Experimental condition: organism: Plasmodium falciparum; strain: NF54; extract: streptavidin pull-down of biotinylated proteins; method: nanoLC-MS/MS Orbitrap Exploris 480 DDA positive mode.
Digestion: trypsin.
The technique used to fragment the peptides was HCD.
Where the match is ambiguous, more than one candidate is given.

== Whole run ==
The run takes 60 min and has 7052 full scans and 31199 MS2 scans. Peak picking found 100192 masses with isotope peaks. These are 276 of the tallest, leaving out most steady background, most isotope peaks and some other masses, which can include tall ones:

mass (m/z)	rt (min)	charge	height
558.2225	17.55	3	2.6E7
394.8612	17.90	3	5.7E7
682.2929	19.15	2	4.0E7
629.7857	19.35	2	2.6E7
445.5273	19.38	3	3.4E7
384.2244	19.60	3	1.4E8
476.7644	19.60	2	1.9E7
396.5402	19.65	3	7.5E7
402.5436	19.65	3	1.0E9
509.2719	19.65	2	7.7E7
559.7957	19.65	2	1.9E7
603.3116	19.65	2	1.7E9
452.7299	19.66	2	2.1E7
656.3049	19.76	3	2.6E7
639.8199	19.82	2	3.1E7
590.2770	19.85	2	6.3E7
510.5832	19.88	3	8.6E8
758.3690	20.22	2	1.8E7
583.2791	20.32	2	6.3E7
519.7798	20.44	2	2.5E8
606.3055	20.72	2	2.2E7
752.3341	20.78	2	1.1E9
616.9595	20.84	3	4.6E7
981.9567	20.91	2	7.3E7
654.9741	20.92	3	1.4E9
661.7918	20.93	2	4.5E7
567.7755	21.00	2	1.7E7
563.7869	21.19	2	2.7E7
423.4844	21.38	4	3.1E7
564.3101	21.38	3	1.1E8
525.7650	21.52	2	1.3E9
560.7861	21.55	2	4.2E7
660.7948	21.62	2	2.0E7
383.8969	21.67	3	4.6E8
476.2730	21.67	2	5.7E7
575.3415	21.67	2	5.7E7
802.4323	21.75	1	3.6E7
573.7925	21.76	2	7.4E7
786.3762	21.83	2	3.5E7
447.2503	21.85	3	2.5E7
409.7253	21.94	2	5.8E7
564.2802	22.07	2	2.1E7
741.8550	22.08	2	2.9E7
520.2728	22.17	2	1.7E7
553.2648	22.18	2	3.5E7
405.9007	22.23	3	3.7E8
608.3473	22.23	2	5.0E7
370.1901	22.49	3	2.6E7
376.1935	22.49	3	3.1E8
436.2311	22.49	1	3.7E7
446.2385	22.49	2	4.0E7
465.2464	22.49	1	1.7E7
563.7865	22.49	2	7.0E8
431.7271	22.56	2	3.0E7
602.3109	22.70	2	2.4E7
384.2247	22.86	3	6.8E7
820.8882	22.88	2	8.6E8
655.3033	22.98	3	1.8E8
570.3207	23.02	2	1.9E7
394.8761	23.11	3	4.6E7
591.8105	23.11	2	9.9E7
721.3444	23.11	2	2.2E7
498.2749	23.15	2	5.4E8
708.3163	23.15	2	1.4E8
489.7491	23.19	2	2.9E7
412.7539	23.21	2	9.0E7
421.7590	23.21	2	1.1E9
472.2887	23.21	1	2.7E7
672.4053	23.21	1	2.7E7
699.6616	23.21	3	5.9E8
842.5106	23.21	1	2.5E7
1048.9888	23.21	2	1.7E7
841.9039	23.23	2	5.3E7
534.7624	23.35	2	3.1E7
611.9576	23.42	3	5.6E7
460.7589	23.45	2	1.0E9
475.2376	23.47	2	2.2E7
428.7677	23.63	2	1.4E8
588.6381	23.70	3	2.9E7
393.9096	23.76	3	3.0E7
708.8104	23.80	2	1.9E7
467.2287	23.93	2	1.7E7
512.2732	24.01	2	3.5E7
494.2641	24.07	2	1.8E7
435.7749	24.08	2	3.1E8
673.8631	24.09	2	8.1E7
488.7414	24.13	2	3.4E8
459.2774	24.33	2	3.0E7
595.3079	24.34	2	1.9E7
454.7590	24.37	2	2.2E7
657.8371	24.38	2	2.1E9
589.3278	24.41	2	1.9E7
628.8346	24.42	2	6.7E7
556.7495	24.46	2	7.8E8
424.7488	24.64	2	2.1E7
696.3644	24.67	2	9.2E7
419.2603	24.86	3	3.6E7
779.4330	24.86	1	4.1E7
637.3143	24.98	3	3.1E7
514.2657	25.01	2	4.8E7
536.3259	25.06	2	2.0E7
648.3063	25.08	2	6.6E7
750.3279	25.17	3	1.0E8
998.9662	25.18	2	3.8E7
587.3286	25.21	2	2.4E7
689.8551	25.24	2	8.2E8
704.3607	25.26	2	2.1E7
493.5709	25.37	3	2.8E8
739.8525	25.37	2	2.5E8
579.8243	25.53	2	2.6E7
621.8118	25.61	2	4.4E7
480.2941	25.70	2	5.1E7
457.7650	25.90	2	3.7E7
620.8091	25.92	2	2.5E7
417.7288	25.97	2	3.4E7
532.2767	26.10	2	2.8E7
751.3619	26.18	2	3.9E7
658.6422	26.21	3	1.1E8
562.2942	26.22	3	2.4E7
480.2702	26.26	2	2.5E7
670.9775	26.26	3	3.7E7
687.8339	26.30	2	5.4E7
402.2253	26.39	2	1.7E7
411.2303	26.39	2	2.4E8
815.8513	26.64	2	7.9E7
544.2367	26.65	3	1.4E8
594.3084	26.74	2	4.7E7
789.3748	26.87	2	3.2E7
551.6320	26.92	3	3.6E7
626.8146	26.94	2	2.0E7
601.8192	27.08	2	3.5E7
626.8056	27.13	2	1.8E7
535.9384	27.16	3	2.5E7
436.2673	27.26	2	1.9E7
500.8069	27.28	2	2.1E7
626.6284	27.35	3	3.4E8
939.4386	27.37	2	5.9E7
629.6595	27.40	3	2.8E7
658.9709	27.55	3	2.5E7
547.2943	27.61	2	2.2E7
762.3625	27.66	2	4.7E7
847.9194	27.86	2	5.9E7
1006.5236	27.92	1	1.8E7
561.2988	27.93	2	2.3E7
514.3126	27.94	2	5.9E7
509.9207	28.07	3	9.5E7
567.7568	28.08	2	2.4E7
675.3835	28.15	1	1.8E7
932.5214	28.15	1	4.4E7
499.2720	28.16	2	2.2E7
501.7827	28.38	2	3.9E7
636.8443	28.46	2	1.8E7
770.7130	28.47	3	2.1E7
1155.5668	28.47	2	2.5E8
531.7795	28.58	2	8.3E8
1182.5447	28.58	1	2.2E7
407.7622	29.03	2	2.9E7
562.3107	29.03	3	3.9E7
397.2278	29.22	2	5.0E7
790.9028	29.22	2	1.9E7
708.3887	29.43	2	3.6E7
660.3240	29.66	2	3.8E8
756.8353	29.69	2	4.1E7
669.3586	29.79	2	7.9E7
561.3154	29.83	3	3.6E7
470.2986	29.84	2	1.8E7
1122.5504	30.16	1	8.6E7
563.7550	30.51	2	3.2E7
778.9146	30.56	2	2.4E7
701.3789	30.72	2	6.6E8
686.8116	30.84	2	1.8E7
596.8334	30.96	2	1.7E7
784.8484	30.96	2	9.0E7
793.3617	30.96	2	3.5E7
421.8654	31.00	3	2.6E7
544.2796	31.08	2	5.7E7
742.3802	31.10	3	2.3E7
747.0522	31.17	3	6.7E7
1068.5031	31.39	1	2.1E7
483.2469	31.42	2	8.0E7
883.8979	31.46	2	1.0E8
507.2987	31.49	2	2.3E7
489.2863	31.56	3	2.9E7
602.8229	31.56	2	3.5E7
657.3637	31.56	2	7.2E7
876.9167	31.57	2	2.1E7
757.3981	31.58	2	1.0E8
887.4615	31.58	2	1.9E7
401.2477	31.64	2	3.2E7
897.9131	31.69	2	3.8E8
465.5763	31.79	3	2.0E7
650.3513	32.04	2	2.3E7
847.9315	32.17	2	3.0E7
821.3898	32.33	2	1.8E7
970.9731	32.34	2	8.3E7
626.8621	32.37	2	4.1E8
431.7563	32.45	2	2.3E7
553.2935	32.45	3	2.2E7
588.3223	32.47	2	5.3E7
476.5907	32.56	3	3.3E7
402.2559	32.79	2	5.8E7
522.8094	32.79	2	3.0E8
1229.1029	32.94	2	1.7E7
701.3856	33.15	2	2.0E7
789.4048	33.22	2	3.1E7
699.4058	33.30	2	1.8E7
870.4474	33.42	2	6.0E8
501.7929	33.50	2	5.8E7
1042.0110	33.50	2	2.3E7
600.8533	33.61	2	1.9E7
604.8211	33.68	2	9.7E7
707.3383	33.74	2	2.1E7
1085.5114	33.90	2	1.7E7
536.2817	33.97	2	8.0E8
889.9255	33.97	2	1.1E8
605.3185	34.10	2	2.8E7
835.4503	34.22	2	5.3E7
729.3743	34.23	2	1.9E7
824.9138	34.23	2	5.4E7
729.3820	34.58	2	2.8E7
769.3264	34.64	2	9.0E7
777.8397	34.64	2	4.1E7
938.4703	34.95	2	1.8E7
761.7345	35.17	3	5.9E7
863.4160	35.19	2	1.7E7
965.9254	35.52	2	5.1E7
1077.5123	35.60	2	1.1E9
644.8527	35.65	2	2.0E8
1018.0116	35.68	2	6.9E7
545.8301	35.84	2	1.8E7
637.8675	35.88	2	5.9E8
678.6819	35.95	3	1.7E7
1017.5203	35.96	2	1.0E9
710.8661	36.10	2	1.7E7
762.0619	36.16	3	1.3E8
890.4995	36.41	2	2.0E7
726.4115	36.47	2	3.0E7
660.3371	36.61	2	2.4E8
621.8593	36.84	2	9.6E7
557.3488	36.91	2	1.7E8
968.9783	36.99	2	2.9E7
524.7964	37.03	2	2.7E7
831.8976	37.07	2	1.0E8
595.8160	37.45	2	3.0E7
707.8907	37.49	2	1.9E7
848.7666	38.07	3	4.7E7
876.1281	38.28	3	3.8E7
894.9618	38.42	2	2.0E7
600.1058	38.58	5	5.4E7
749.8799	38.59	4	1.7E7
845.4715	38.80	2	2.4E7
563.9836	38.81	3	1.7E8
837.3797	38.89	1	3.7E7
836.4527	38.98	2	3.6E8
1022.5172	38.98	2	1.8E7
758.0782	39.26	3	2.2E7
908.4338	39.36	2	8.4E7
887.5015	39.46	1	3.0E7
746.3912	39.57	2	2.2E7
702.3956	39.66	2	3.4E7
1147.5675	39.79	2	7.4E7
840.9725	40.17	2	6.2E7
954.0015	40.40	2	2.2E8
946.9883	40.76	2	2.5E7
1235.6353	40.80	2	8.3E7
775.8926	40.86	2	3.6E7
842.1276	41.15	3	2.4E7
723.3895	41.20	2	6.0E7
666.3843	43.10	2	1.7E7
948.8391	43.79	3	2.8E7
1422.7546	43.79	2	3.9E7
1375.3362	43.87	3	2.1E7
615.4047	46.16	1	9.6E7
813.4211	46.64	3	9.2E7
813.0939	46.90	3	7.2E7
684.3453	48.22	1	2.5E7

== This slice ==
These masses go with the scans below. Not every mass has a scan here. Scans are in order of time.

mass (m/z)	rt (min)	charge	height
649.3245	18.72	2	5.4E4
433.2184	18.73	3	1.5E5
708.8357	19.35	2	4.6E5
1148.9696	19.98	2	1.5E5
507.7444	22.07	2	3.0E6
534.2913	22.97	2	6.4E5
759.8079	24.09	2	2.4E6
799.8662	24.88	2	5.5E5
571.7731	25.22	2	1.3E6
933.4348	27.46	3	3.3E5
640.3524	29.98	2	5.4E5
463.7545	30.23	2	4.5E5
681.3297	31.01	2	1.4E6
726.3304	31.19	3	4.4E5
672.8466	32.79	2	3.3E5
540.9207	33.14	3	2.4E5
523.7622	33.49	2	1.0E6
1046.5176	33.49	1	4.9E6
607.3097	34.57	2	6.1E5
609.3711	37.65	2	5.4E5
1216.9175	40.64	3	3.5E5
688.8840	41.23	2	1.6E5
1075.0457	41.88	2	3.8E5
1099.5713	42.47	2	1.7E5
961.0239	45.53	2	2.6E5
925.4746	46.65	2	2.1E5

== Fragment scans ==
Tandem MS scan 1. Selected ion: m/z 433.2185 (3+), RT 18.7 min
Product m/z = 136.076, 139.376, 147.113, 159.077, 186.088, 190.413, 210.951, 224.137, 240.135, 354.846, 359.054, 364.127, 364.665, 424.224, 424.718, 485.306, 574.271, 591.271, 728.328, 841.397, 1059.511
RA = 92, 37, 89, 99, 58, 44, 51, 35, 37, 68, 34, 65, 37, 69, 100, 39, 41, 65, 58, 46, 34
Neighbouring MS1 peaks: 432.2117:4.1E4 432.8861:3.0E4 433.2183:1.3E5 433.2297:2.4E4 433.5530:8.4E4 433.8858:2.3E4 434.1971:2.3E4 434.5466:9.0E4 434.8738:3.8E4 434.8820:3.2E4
Rank 1: SAANILHEDEAK
Conf.: 90%
Ions assigned: 147.113 [y1]; 159.077 [b2]; 364.665 [y6²⁺]; 591.271 [y5]; 728.328 [y6]; 841.397 [y7]

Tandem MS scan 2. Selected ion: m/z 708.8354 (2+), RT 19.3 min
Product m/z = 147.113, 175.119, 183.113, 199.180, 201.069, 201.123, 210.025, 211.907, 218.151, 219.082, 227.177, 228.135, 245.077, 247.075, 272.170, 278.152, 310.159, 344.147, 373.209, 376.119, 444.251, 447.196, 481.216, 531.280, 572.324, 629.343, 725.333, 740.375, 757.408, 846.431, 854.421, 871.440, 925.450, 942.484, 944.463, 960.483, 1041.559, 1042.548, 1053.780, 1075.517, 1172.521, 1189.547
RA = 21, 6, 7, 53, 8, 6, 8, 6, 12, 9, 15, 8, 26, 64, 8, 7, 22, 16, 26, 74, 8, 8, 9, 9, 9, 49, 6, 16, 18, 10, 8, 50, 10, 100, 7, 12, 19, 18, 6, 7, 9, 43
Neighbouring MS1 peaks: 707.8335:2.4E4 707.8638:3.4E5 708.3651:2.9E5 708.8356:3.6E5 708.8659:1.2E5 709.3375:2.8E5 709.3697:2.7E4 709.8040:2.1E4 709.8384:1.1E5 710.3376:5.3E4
Rank 1: MDEVANQGK[Biotin]AK
Conf.: 90%
Ions assigned: 147.113 [y1]; 201.123 [y2-NH3]; 218.151 [y2]; 219.082 [a2]; 245.077 [int DE]; 247.075 [b2]; 344.147 [int DEV]; 376.119 [b3]; 572.324 [y3]; 629.343 [y4]; 740.375 [y5-NH3]; 757.408 [y5]; 854.421 [y6-NH3]; 871.440 [y6]; 925.450 [y7-NH3]; 942.484 [y7]; 1041.559 [y8]

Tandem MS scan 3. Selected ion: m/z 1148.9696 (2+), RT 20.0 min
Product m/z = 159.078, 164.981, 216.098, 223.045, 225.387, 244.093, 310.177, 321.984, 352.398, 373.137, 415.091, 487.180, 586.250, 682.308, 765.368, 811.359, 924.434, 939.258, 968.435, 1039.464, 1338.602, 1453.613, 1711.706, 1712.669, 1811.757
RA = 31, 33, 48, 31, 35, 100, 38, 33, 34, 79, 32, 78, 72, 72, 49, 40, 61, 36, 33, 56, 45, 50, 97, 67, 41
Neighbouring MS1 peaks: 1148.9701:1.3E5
Rank 1: NEENVEEDNNADLENEEYK
Conf.: 99%
Ions assigned: 216.098 [a2]; 244.093 [b2]; 310.177 [y2]; 373.137 [b3]; 487.180 [b4]; 586.250 [b5]; 682.308 [y5]; 811.359 [y6]; 924.434 [y7]; 1039.464 [y8]; 1338.602 [y11]; 1453.613 [y12]; 1711.706 [y14]; 1712.669 [b15-NH3]

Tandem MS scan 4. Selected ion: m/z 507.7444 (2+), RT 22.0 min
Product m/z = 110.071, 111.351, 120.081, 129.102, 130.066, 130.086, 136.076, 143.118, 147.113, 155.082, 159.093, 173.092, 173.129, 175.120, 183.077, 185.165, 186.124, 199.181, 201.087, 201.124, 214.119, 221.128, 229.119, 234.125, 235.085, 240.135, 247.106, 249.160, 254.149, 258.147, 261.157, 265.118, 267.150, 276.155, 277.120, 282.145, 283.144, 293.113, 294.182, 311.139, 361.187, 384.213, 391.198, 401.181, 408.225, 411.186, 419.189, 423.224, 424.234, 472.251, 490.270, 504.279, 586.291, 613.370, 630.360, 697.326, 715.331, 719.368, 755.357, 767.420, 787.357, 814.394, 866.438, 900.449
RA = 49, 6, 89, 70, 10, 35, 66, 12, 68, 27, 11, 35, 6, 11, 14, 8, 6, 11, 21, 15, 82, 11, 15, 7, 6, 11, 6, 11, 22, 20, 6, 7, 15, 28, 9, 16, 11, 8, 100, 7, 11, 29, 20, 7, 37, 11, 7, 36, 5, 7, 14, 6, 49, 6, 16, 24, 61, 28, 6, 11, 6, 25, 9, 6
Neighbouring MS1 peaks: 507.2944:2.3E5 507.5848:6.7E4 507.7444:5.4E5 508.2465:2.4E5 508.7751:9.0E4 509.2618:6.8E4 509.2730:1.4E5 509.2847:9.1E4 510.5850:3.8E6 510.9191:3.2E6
Rank 1: EAVEYFEK
Conf.: 99%
Ions assigned: 120.081 [immonium F]; 129.102 [y1-H2O]; 130.086 [y1-NH3]; 136.076 [immonium Y]; 147.113 [y1]; 173.092 [a2]; 183.077 [b2-H2O]; 201.087 [b2]; 201.124 [int VE-CO]; 229.119 [int VE]; 258.147 [y2-H2O]; 265.118 [int EY-CO]; 276.155 [y2]; 277.120 [int FE]; 282.145 [b3-H2O]; 283.144 [int YF-CO]; 293.113 [int EY]; 311.139 [int YF]; 411.186 [b4-H2O]; 423.224 [y3]; 586.291 [y4]; 697.326 [y5-H2O]; 715.331 [y5]; 814.394 [y6]

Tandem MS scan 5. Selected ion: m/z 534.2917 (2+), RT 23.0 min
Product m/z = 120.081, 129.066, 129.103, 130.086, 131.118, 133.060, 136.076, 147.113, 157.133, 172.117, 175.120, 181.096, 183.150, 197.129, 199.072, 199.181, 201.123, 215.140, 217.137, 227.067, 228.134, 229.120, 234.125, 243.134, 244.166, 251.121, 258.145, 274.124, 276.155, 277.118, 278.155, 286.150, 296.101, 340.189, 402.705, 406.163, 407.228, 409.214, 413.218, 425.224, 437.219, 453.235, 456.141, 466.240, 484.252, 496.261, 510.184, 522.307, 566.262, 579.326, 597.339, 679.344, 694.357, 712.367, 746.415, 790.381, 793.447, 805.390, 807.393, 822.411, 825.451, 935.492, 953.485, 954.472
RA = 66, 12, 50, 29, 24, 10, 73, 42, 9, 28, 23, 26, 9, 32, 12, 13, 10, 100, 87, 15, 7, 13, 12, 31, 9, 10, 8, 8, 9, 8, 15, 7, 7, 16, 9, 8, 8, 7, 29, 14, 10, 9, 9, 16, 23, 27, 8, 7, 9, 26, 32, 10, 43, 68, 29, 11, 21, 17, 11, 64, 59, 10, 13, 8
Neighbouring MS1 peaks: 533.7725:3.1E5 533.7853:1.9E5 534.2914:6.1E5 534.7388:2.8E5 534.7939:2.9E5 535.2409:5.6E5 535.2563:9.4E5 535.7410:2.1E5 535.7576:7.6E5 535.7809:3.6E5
Rank 1: EIIDLAHEK
Conf.: 99%
Ions assigned: 129.103 [y1-H2O]; 130.086 [y1-NH3]; 147.113 [y1]; 215.140 [a2]; 243.134 [b2]; 258.145 [y2-H2O]; 276.155 [y2]; 413.218 [y3]; 437.219 [int DLAH]; 453.235 [b4-H2O]; 466.240 [y4-H2O]; 484.252 [y4]; 579.326 [y5-H2O]; 597.339 [y5]; 694.357 [y6-H2O]; 712.367 [y6]; 825.451 [y7]

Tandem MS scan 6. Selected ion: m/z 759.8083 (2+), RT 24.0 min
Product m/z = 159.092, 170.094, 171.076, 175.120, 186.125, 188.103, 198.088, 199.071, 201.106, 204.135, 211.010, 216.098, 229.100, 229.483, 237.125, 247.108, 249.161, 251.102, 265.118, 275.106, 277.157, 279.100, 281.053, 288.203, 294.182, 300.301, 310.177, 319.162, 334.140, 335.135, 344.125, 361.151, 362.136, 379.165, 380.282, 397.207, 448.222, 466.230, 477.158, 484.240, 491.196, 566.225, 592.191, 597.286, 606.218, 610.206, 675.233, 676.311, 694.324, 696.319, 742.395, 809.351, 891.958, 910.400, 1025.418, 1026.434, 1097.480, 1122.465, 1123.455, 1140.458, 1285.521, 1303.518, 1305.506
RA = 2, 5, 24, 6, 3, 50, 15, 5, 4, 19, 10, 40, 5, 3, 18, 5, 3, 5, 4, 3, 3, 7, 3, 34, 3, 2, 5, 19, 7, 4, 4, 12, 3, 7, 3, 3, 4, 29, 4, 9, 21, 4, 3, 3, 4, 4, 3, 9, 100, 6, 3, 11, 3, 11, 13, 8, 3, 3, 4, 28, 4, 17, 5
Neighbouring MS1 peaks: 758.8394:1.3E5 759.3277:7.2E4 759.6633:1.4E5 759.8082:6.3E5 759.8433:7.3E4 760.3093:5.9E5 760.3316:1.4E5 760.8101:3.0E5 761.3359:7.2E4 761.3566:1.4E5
Rank 1: NTYDDTDPMFDGK
Conf.: 99%
Ions assigned: 186.125 [y2-H2O]; 188.103 [a2]; 198.088 [b2-H2O]; 199.071 [b2-NH3]; 201.106 [int PM-CO]; 204.135 [y2]; 216.098 [b2]; 229.100 [int PM]; 237.125 [int TY-CO]; 247.108 [int TY-H2O]; 251.102 [int YD-CO]; 265.118 [int TY]; 279.100 [int YD]; 319.162 [y3]; 344.125 [int DPM]; 361.151 [b3-H2O]; 362.136 [b3-NH3]; 379.165 [b3]; 448.222 [y4-H2O]; 466.230 [y4]; 477.158 [b4-NH3]; 491.196 [int DPMF]; 592.191 [b5-NH3]; 676.311 [y6-H2O]; 694.324 [y6]; 809.351 [y7]; 910.400 [y8]; 1025.418 [y9]; 1140.458 [y10]; 1303.518 [y11]

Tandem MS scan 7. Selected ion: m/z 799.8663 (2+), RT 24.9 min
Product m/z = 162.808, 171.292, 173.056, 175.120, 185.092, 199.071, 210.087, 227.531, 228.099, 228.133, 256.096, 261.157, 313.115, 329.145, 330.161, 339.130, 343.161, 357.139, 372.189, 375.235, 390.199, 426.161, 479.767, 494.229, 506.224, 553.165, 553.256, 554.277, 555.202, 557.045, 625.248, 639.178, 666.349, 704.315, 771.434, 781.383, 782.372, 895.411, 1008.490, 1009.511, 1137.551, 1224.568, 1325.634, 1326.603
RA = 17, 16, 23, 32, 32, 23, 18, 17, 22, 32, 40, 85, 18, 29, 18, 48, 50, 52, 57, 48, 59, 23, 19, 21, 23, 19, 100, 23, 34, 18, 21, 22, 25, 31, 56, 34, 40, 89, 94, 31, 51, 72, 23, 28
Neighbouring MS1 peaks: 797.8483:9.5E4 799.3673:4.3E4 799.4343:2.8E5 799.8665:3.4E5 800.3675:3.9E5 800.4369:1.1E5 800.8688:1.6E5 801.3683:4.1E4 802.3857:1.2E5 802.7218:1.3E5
Rank 1: N[Deamidated]GTTSEINDIYENK
Conf.: 90%
Ions assigned: 173.056 [b2]; 228.133 [int IN]; 256.096 [b3-H2O]; 261.157 [y2]; 343.161 [int IND]; 357.139 [b4-H2O]; 372.189 [y3-H2O]; 390.199 [y3]; 506.224 [int NDIY]; 553.256 [y4]; 666.349 [y5]; 704.315 [b7]; 781.383 [y6]; 895.411 [y7]; 1008.490 [y8]; 1137.551 [y9]; 1224.568 [y10]; 1325.634 [y11]

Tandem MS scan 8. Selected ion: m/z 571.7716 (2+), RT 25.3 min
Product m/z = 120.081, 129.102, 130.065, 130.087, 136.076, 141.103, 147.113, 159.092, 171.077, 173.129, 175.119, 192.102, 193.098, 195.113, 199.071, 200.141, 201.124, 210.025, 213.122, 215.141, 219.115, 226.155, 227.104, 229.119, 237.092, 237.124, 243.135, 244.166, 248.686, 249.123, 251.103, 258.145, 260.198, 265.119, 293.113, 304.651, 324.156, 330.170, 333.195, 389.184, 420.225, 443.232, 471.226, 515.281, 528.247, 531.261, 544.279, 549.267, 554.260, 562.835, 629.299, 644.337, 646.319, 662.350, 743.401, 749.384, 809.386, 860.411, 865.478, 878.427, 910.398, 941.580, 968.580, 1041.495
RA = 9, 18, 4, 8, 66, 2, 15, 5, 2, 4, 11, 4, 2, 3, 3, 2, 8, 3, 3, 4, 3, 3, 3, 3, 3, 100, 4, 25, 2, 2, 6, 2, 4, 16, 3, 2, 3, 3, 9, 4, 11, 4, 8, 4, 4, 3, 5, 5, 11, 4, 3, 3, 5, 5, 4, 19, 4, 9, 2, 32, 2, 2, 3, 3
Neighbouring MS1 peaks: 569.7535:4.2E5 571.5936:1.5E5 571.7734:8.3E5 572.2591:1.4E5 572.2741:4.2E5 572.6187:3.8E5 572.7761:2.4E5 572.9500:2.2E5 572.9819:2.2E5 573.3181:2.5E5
Rank 1: TYESLESWK
Conf.: 99%
Ions assigned: 129.102 [y1-H2O]; 130.087 [y1-NH3]; 136.076 [immonium Y]; 147.113 [y1]; 159.092 [immonium W]; 173.129 [int SL-CO]; 201.124 [int SL]; 215.141 [int LE-CO]; 237.124 [a2]; 243.135 [int LE]; 265.119 [b2]; 293.113 [int YE]; 333.195 [y2]; 420.225 [y3]; 531.261 [y4-H2O]; 549.267 [y4]; 644.337 [y5-H2O]; 662.350 [y5]; 749.384 [y6]; 860.411 [y7-H2O]; 878.427 [y7]; 1041.495 [y8]

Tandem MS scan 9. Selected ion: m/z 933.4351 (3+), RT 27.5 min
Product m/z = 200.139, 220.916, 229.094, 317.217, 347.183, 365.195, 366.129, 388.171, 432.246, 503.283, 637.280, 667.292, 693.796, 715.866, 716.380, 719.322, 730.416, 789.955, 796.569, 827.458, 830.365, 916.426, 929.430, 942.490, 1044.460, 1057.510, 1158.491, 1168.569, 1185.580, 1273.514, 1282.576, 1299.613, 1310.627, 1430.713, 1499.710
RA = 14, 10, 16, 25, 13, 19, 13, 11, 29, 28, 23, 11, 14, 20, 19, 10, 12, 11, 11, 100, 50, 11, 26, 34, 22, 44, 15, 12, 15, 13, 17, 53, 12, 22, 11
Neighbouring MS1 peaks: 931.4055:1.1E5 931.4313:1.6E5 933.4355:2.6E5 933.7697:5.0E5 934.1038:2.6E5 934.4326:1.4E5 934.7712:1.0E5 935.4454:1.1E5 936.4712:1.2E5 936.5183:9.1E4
Rank 1: NIHNMGYVDNNNINQDDPNLADGLK
Conf.: 99%
Ions assigned: 200.139 [a2]; 229.094 [int NN]; 317.217 [y3]; 347.183 [b3-H2O]; 365.195 [b3]; 432.246 [y4]; 503.283 [y5]; 667.292 [b6]; 693.796 [b12²⁺]; 730.416 [y7]; 827.458 [y8]; 830.365 [b7]; 929.430 [b8]; 942.490 [y9]; 1044.460 [b9]; 1057.510 [y10]; 1158.491 [b10]; 1168.569 [y11-NH3]; 1185.580 [y11]; 1282.576 [y12-NH3]; 1299.613 [y12]

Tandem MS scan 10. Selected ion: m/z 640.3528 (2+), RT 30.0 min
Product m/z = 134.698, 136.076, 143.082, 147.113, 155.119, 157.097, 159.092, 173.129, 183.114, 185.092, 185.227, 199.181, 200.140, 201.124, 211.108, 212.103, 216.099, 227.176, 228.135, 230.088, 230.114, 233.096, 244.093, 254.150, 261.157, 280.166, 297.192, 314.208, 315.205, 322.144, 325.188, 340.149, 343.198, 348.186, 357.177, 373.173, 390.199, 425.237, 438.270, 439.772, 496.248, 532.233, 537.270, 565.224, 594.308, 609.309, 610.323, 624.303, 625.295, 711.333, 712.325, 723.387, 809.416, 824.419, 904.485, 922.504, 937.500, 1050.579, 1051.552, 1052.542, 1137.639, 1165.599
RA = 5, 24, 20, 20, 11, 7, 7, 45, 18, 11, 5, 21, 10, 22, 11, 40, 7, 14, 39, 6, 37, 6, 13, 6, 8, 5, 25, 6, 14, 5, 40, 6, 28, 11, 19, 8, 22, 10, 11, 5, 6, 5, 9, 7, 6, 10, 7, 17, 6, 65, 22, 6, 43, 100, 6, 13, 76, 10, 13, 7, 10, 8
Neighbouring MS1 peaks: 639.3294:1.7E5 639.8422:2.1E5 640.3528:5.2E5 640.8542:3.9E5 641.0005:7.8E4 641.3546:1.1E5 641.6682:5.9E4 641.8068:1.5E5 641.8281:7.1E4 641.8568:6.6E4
Rank 1: AASIIISSFNEK
Conf.: 99%
Ions assigned: 143.082 [b2]; 147.113 [y1]; 173.129 [int SI-CO]; 183.114 [int SI-H2O]; 199.181 [int II-CO]; 201.124 [int SI]; 212.103 [b3-H2O]; 216.099 [int NE-CO]; 227.176 [int II]; 230.114 [b3]; 244.093 [int NE]; 314.208 [int SII]; 315.205 [a4]; 325.188 [b4-H2O]; 343.198 [b4]; 373.173 [y3-NH3]; 390.199 [y3]; 438.270 [b5-H2O]; 537.270 [y4]; 624.303 [y5]; 711.333 [y6]; 824.419 [y7]; 937.500 [y8]; 1050.579 [y9]

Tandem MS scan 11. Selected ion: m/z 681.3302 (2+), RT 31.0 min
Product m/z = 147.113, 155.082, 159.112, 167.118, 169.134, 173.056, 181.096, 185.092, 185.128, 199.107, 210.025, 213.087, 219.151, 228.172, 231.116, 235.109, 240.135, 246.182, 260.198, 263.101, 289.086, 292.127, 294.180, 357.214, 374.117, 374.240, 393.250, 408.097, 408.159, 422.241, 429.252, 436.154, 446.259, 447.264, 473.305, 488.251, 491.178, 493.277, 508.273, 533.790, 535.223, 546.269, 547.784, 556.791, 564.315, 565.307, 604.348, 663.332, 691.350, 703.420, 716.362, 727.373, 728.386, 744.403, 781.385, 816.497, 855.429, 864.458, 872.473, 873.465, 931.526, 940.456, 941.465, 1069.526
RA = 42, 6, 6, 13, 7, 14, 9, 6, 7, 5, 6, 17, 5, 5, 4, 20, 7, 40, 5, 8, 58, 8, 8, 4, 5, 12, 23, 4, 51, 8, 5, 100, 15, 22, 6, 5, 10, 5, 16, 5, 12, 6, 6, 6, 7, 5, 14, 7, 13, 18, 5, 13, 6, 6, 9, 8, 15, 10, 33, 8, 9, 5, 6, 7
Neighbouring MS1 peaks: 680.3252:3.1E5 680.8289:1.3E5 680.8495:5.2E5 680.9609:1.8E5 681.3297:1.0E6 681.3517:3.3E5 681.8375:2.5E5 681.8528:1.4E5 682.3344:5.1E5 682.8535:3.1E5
Rank 1: GDEEDIVMVNLK
Conf.: 90%
Ions assigned: 147.113 [y1]; 173.056 [b2]; 260.198 [y2]; 357.214 [y3-NH3]; 374.240 [y3]; 473.305 [y4]; 604.348 [y5]; 703.420 [y6]; 816.497 [y7]; 931.526 [y8]

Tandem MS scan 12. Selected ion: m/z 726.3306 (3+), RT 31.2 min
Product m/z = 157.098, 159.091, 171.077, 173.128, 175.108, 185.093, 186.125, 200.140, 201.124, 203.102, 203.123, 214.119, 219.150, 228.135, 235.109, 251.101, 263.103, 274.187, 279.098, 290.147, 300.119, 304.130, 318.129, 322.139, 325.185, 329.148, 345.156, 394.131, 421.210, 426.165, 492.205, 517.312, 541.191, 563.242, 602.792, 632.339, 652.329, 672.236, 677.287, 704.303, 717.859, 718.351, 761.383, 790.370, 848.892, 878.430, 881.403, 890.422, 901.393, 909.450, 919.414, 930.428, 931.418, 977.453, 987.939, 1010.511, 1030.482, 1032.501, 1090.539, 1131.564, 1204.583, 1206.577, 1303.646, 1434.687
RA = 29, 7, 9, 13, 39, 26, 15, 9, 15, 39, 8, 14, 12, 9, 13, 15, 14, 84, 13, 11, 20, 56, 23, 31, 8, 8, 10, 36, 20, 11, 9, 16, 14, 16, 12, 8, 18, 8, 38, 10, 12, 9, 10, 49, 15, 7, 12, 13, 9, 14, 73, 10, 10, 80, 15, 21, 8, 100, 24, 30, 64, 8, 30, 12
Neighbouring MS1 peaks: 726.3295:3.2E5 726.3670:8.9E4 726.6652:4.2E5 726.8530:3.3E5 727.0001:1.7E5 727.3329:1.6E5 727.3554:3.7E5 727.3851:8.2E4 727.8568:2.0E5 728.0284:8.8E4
Rank 1: TTDYDFMVNISEEDKDVR
Conf.: 99%
Ions assigned: 173.128 [int IS-CO]; 175.108 [a2]; 185.093 [b2-H2O]; 186.125 [int VN-CO]; 200.140 [int NI-CO]; 201.124 [int IS]; 203.102 [b2]; 214.119 [int VN]; 228.135 [int NI]; 235.109 [int DF-CO]; 251.101 [int DY-CO]; 263.103 [int DF]; 274.187 [y2]; 279.098 [int DY]; 300.119 [b3-H2O]; 318.129 [b3]; 426.165 [int YDF]; 517.312 [y4]; 541.191 [int DYDF]; 602.792 [y10²⁺]; 632.339 [y5]; 652.329 [y11²⁺]; 717.859 [y12²⁺]; 761.383 [y6]; 848.892 [y14²⁺]; 890.422 [y7]; 930.428 [y15²⁺]; 977.453 [y8]; 987.939 [y16²⁺]; 1090.539 [y9]; 1204.583 [y10]; 1303.646 [y11]; 1434.687 [y12]
Another precursor seems to contribute: SSFVLELNASDDR (2+), giving 290.147 [y2]; 322.139 [b3]; 421.210 [b4]; 492.205 [y4]; 563.242 [y5]; 677.287 [y6]; 790.370 [y7]; 919.414 [y8]; 1032.501 [y9]; 1131.564 [y10]

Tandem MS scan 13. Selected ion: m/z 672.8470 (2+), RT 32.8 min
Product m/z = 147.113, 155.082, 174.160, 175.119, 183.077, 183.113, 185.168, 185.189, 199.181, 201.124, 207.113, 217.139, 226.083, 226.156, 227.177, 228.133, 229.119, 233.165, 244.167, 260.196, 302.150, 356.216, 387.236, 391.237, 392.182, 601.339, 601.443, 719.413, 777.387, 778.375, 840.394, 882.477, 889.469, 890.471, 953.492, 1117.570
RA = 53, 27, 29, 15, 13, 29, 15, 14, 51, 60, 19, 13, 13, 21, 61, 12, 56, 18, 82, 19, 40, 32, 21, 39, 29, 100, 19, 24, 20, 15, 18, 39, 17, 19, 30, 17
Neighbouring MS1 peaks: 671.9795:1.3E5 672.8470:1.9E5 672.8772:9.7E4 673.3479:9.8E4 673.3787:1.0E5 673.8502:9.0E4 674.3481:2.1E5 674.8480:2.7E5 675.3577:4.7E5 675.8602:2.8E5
Rank 1: IDYAYNTLFPK
Conf.: 99%
Ions assigned: 147.113 [y1]; 201.124 [a2]; 226.156 [y2-H2O]; 229.119 [b2]; 244.167 [y2]; 391.237 [y3]; 392.182 [b3]; 719.413 [y6]; 882.477 [y7]

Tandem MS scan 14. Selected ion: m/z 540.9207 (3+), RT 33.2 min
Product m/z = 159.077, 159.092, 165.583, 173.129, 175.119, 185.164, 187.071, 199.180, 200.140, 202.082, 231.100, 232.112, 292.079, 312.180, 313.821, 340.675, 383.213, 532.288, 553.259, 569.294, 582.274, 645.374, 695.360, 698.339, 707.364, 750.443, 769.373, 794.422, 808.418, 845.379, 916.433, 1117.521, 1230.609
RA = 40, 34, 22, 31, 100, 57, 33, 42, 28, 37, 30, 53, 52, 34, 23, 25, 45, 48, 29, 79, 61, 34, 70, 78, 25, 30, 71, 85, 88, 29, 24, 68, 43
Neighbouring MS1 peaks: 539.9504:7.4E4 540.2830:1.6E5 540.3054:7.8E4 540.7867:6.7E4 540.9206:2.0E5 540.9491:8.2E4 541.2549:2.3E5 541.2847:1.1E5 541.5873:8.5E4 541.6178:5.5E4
Rank 1: MC[Carbamidomethyl]VISNFAEWAHR
Conf.: 99%
Ions assigned: 159.092 [immonium W]; 175.119 [y1]; 202.082 [int SN]; 292.079 [b2]; 312.180 [y2]; 383.213 [y3]; 569.294 [y4]; 698.339 [y5]; 769.373 [y6]; 916.433 [y7]; 1117.521 [y9]; 1230.609 [y10]

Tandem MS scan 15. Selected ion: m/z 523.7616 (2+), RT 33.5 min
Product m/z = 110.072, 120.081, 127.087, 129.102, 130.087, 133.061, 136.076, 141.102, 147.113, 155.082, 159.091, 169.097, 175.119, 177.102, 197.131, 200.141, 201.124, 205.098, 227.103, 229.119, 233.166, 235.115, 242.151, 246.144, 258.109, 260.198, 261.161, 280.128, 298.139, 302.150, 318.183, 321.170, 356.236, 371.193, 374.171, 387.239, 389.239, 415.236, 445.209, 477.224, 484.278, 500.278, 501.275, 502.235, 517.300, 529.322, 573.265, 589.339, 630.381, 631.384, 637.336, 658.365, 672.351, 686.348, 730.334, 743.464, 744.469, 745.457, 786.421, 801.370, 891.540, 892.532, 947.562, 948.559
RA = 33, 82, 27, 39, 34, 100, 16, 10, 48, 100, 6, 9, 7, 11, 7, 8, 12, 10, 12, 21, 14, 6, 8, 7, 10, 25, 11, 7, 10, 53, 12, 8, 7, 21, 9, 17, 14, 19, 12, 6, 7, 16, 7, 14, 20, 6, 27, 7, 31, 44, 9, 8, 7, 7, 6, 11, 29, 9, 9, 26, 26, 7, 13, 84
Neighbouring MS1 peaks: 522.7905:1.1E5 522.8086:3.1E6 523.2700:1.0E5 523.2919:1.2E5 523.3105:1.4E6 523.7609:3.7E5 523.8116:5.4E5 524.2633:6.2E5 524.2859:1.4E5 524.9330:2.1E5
Rank 1: APEFQIDLN
Conf.: 99%
Ions assigned: 120.081 [immonium F]; 133.061 [y1]; 141.102 [a2]; 169.097 [b2]; 229.119 [y2-NH3]; 246.144 [y2]; 280.128 [b3-H2O]; 298.139 [b3]; 374.171 [int PEF]; 445.209 [b4]; 573.265 [b5]; 686.348 [b6]; 730.334 [int PEFQID]; 801.370 [b7]

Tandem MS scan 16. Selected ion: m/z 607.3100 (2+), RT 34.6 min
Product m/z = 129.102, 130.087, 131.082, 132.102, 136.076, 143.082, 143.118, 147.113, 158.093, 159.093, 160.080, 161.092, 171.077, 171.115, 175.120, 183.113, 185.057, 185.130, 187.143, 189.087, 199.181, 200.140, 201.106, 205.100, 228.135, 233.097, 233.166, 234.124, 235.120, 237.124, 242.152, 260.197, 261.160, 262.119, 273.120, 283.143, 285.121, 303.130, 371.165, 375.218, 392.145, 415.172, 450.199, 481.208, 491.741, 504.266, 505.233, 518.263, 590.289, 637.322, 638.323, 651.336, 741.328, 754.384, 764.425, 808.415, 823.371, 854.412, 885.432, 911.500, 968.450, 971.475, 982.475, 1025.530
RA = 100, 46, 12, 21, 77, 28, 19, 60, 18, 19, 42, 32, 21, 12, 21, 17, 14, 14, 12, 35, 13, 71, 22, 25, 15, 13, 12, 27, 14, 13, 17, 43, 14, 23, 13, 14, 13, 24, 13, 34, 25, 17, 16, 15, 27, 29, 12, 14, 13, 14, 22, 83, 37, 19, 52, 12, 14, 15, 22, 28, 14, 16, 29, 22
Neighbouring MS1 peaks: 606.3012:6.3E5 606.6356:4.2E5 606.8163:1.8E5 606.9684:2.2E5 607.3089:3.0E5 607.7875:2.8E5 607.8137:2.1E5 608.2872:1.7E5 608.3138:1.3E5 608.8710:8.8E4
Rank 1: STNFIFEDLK
Conf.: 99%
Ions assigned: 129.102 [y1-H2O]; 130.087 [y1-NH3]; 147.113 [y1]; 161.092 [a2]; 171.077 [b2-H2O]; 189.087 [b2]; 260.197 [y2]; 285.121 [b3-H2O]; 303.130 [b3]; 392.145 [int FED]; 450.199 [b4]; 504.266 [y4]; 505.233 [int IFED]; 651.336 [y5]; 764.425 [y6]; 1025.530 [y8]

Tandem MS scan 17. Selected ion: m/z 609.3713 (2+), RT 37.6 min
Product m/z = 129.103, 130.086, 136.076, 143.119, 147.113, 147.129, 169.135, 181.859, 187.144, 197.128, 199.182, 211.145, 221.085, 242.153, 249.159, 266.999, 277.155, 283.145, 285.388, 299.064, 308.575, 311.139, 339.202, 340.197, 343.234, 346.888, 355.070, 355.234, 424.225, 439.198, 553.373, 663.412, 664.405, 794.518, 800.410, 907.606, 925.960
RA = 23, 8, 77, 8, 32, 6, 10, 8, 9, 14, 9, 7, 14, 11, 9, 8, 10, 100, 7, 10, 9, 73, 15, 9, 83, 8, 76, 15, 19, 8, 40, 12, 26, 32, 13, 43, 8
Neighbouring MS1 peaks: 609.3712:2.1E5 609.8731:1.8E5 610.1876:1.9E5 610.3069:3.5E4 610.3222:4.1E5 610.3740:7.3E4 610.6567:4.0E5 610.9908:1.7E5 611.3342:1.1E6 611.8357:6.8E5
Rank 1: FYILQPIPVK
Conf.: 99%
Ions assigned: 129.103 [y1-H2O]; 130.086 [y1-NH3]; 136.076 [immonium Y]; 147.113 [y1]; 169.135 [int PV-CO]; 197.128 [int PV]; 211.145 [int PI]; 242.153 [int LQ]; 249.159 [int YI-CO]; 277.155 [int YI]; 283.145 [a2]; 311.139 [b2]; 339.202 [int LQP]; 343.234 [y3]; 355.234 [int ILQ]; 424.225 [b3]; 553.373 [y5]; 664.405 [y6-NH3]; 794.518 [y7]; 907.606 [y8]

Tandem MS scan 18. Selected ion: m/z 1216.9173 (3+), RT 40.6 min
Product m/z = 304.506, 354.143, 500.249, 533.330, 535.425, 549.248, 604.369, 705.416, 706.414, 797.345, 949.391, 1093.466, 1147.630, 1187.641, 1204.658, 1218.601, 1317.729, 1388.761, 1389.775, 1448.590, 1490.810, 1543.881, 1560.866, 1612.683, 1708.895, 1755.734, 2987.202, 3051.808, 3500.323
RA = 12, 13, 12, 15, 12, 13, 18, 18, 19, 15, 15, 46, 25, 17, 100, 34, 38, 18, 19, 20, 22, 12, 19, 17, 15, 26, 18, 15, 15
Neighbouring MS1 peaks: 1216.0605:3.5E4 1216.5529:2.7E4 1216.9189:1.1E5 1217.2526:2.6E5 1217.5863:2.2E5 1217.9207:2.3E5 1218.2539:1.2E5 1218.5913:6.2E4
Rank 1: DGYQLYHTDPSGNYSGWFATAIGTNNLTASSVLK
Conf.: 90%
Ions assigned: 354.143 [int HTD]; 533.330 [y5]; 604.369 [y6]; 705.416 [y7]; 797.345 [b14-H2O²⁺]; 1093.466 [b9]; 1147.630 [y11]; 1187.641 [y12-NH3]; 1204.658 [y12]; 1317.729 [y13]; 1388.761 [y14]; 1389.775 [y14 isotope]; 1448.590 [b13]; 1560.866 [y16]; 1755.734 [b16]

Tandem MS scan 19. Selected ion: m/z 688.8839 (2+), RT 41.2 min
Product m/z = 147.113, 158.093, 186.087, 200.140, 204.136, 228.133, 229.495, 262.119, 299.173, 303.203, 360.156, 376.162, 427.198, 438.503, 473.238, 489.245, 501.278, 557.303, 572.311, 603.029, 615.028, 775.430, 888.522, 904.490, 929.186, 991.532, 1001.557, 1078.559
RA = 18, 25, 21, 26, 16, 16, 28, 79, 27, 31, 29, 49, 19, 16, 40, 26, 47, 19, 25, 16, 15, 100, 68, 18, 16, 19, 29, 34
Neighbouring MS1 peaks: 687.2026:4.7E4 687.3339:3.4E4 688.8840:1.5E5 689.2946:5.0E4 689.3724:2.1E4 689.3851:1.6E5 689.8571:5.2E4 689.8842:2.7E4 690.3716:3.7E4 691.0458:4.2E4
Rank 1: FNNIIPDFLVGK
Conf.: 99%
Ions assigned: 147.113 [y1]; 200.140 [int NI-CO]; 204.136 [y2]; 228.133 [int NI]; 262.119 [b2]; 303.203 [y3]; 360.156 [int PDF]; 376.162 [b3]; 473.238 [int IPDF]; 489.245 [b4]; 572.311 [int PDFLV]; 775.430 [y7]; 888.522 [y8]

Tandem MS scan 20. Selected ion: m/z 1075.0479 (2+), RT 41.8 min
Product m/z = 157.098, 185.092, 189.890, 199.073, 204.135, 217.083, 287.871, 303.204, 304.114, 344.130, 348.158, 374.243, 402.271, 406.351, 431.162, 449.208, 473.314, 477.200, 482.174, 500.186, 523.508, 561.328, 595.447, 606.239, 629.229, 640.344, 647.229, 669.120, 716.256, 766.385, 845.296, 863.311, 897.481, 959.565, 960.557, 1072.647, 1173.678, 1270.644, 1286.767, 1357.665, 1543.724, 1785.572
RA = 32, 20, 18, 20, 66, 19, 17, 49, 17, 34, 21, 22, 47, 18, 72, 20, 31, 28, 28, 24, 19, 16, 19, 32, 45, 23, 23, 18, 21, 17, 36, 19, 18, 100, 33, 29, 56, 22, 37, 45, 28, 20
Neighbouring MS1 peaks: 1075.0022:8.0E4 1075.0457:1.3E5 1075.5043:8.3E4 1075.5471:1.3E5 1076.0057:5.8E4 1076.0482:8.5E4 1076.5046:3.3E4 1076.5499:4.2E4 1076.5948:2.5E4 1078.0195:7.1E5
Rank 1: C[Pyro-carbamidomethyl]SLSSESELTISNTALAVVGK
Conf.: 40%
Ions assigned: 157.098 [int VG]; 199.073 [int SE-H2O]; 204.135 [y2]; 217.083 [int SE]; 303.204 [y3]; 304.114 [int SSE]; 344.130 [b3]; 402.271 [y4]; 431.162 [b4]; 473.314 [y5]; 500.186 [b5-H2O]; 629.229 [b6-H2O]; 647.229 [b6]; 716.256 [b7-H2O]; 845.296 [b8-H2O]; 863.311 [b8]; 959.565 [y10]; 1072.647 [y11]; 1173.678 [y12]; 1286.767 [y13]

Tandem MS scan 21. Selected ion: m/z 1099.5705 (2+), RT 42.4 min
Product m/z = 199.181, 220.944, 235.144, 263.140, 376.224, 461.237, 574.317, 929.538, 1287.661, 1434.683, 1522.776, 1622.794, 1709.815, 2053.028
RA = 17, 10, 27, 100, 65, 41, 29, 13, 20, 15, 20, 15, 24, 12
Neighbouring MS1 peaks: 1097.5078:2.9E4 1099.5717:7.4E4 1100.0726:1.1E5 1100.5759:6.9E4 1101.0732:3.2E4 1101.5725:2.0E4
Rank 1: VYLISTSFDNELEIIANEK
Conf.: 99%
Ions assigned: 235.144 [a2]; 263.140 [b2]; 376.224 [b3]; 461.237 [y4]; 574.317 [y5]; 929.538 [y8]; 1287.661 [y11]; 1434.683 [y12]; 1622.794 [y14]; 1709.815 [y15]

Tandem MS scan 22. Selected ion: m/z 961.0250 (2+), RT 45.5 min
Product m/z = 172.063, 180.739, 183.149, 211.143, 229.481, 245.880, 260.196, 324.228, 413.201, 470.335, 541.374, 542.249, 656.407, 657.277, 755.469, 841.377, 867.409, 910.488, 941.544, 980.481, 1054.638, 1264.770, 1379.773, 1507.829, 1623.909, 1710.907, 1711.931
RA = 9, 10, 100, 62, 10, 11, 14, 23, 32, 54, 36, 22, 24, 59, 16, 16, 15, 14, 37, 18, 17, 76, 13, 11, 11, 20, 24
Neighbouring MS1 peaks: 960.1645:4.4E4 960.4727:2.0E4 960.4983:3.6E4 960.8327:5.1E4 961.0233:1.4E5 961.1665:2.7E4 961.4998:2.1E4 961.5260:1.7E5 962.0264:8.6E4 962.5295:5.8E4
Rank 1: PLSDEDPLLWVDAPLIK
Conf.: 99%
Ions assigned: 183.149 [a2]; 211.143 [b2]; 260.196 [y2]; 324.228 [int PLL]; 413.201 [b4]; 470.335 [y4]; 541.374 [y5]; 542.249 [b5]; 656.407 [y6]; 657.277 [b6]; 755.469 [y7]; 867.409 [b8]; 941.544 [y8]; 980.481 [b9]; 1054.638 [y9]; 1264.770 [y11]; 1379.773 [y12]; 1710.907 [y15]

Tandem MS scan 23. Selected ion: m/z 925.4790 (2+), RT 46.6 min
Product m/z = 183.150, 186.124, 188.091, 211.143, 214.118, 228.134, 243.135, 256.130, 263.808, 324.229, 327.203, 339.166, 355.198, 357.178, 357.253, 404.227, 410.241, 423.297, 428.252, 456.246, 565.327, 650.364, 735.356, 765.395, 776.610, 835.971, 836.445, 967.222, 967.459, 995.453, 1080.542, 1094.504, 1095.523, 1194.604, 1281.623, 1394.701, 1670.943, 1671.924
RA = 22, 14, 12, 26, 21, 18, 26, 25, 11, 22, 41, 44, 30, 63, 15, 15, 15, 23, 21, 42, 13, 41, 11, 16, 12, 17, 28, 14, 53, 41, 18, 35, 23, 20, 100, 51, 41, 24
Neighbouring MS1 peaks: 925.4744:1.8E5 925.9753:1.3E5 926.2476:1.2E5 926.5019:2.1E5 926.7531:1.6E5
Rank 1: EINVISNIMADFVQTR
Conf.: 99%
Ions assigned: 186.124 [int NV-CO]; 214.118 [int NV]; 228.134 [int IN]; 243.135 [b2]; 327.203 [int INV]; 339.166 [b3-H2O]; 357.178 [b3]; 404.227 [y3]; 428.252 [a4]; 456.246 [b4]; 650.364 [y5]; 765.395 [y6]; 967.459 [y8]; 1080.542 [y9]; 1194.604 [y10]; 1281.623 [y11]; 1394.701 [y12]

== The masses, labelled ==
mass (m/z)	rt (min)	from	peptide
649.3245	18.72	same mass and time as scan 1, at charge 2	SAANILHEDEAK
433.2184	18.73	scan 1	SAANILHEDEAK
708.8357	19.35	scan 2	MDEVANQGK[Biotin]AK
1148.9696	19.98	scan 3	NEENVEEDNNADLENEEYK
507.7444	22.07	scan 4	EAVEYFEK
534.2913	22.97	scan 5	EIIDLAHEK
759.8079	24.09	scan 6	NTYDDTDPMFDGK
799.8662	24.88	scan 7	N[Deamidated]GTTSEINDIYENK
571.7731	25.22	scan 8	TYESLESWK
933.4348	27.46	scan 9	NIHNMGYVDNNNINQDDPNLADGLK
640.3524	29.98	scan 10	AASIIISSFNEK
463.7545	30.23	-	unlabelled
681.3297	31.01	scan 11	GDEEDIVMVNLK
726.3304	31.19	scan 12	TTDYDFMVNISEEDKDVR
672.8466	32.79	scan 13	IDYAYNTLFPK
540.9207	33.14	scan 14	MC[Carbamidomethyl]VISNFAEWAHR
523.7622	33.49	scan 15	APEFQIDLN
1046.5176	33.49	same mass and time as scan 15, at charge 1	APEFQIDLN
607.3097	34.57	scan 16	STNFIFEDLK
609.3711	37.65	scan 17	FYILQPIPVK
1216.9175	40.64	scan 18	DGYQLYHTDPSGNYSGWFATAIGTNNLTASSVLK
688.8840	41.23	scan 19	FNNIIPDFLVGK
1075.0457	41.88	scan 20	C[Pyro-carbamidomethyl]SLSSESELTISNTALAVVGK (only a guess)
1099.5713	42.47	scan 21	VYLISTSFDNELEIIANEK
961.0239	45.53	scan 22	PLSDEDPLLWVDAPLIK
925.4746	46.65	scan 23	EINVISNIMADFVQTR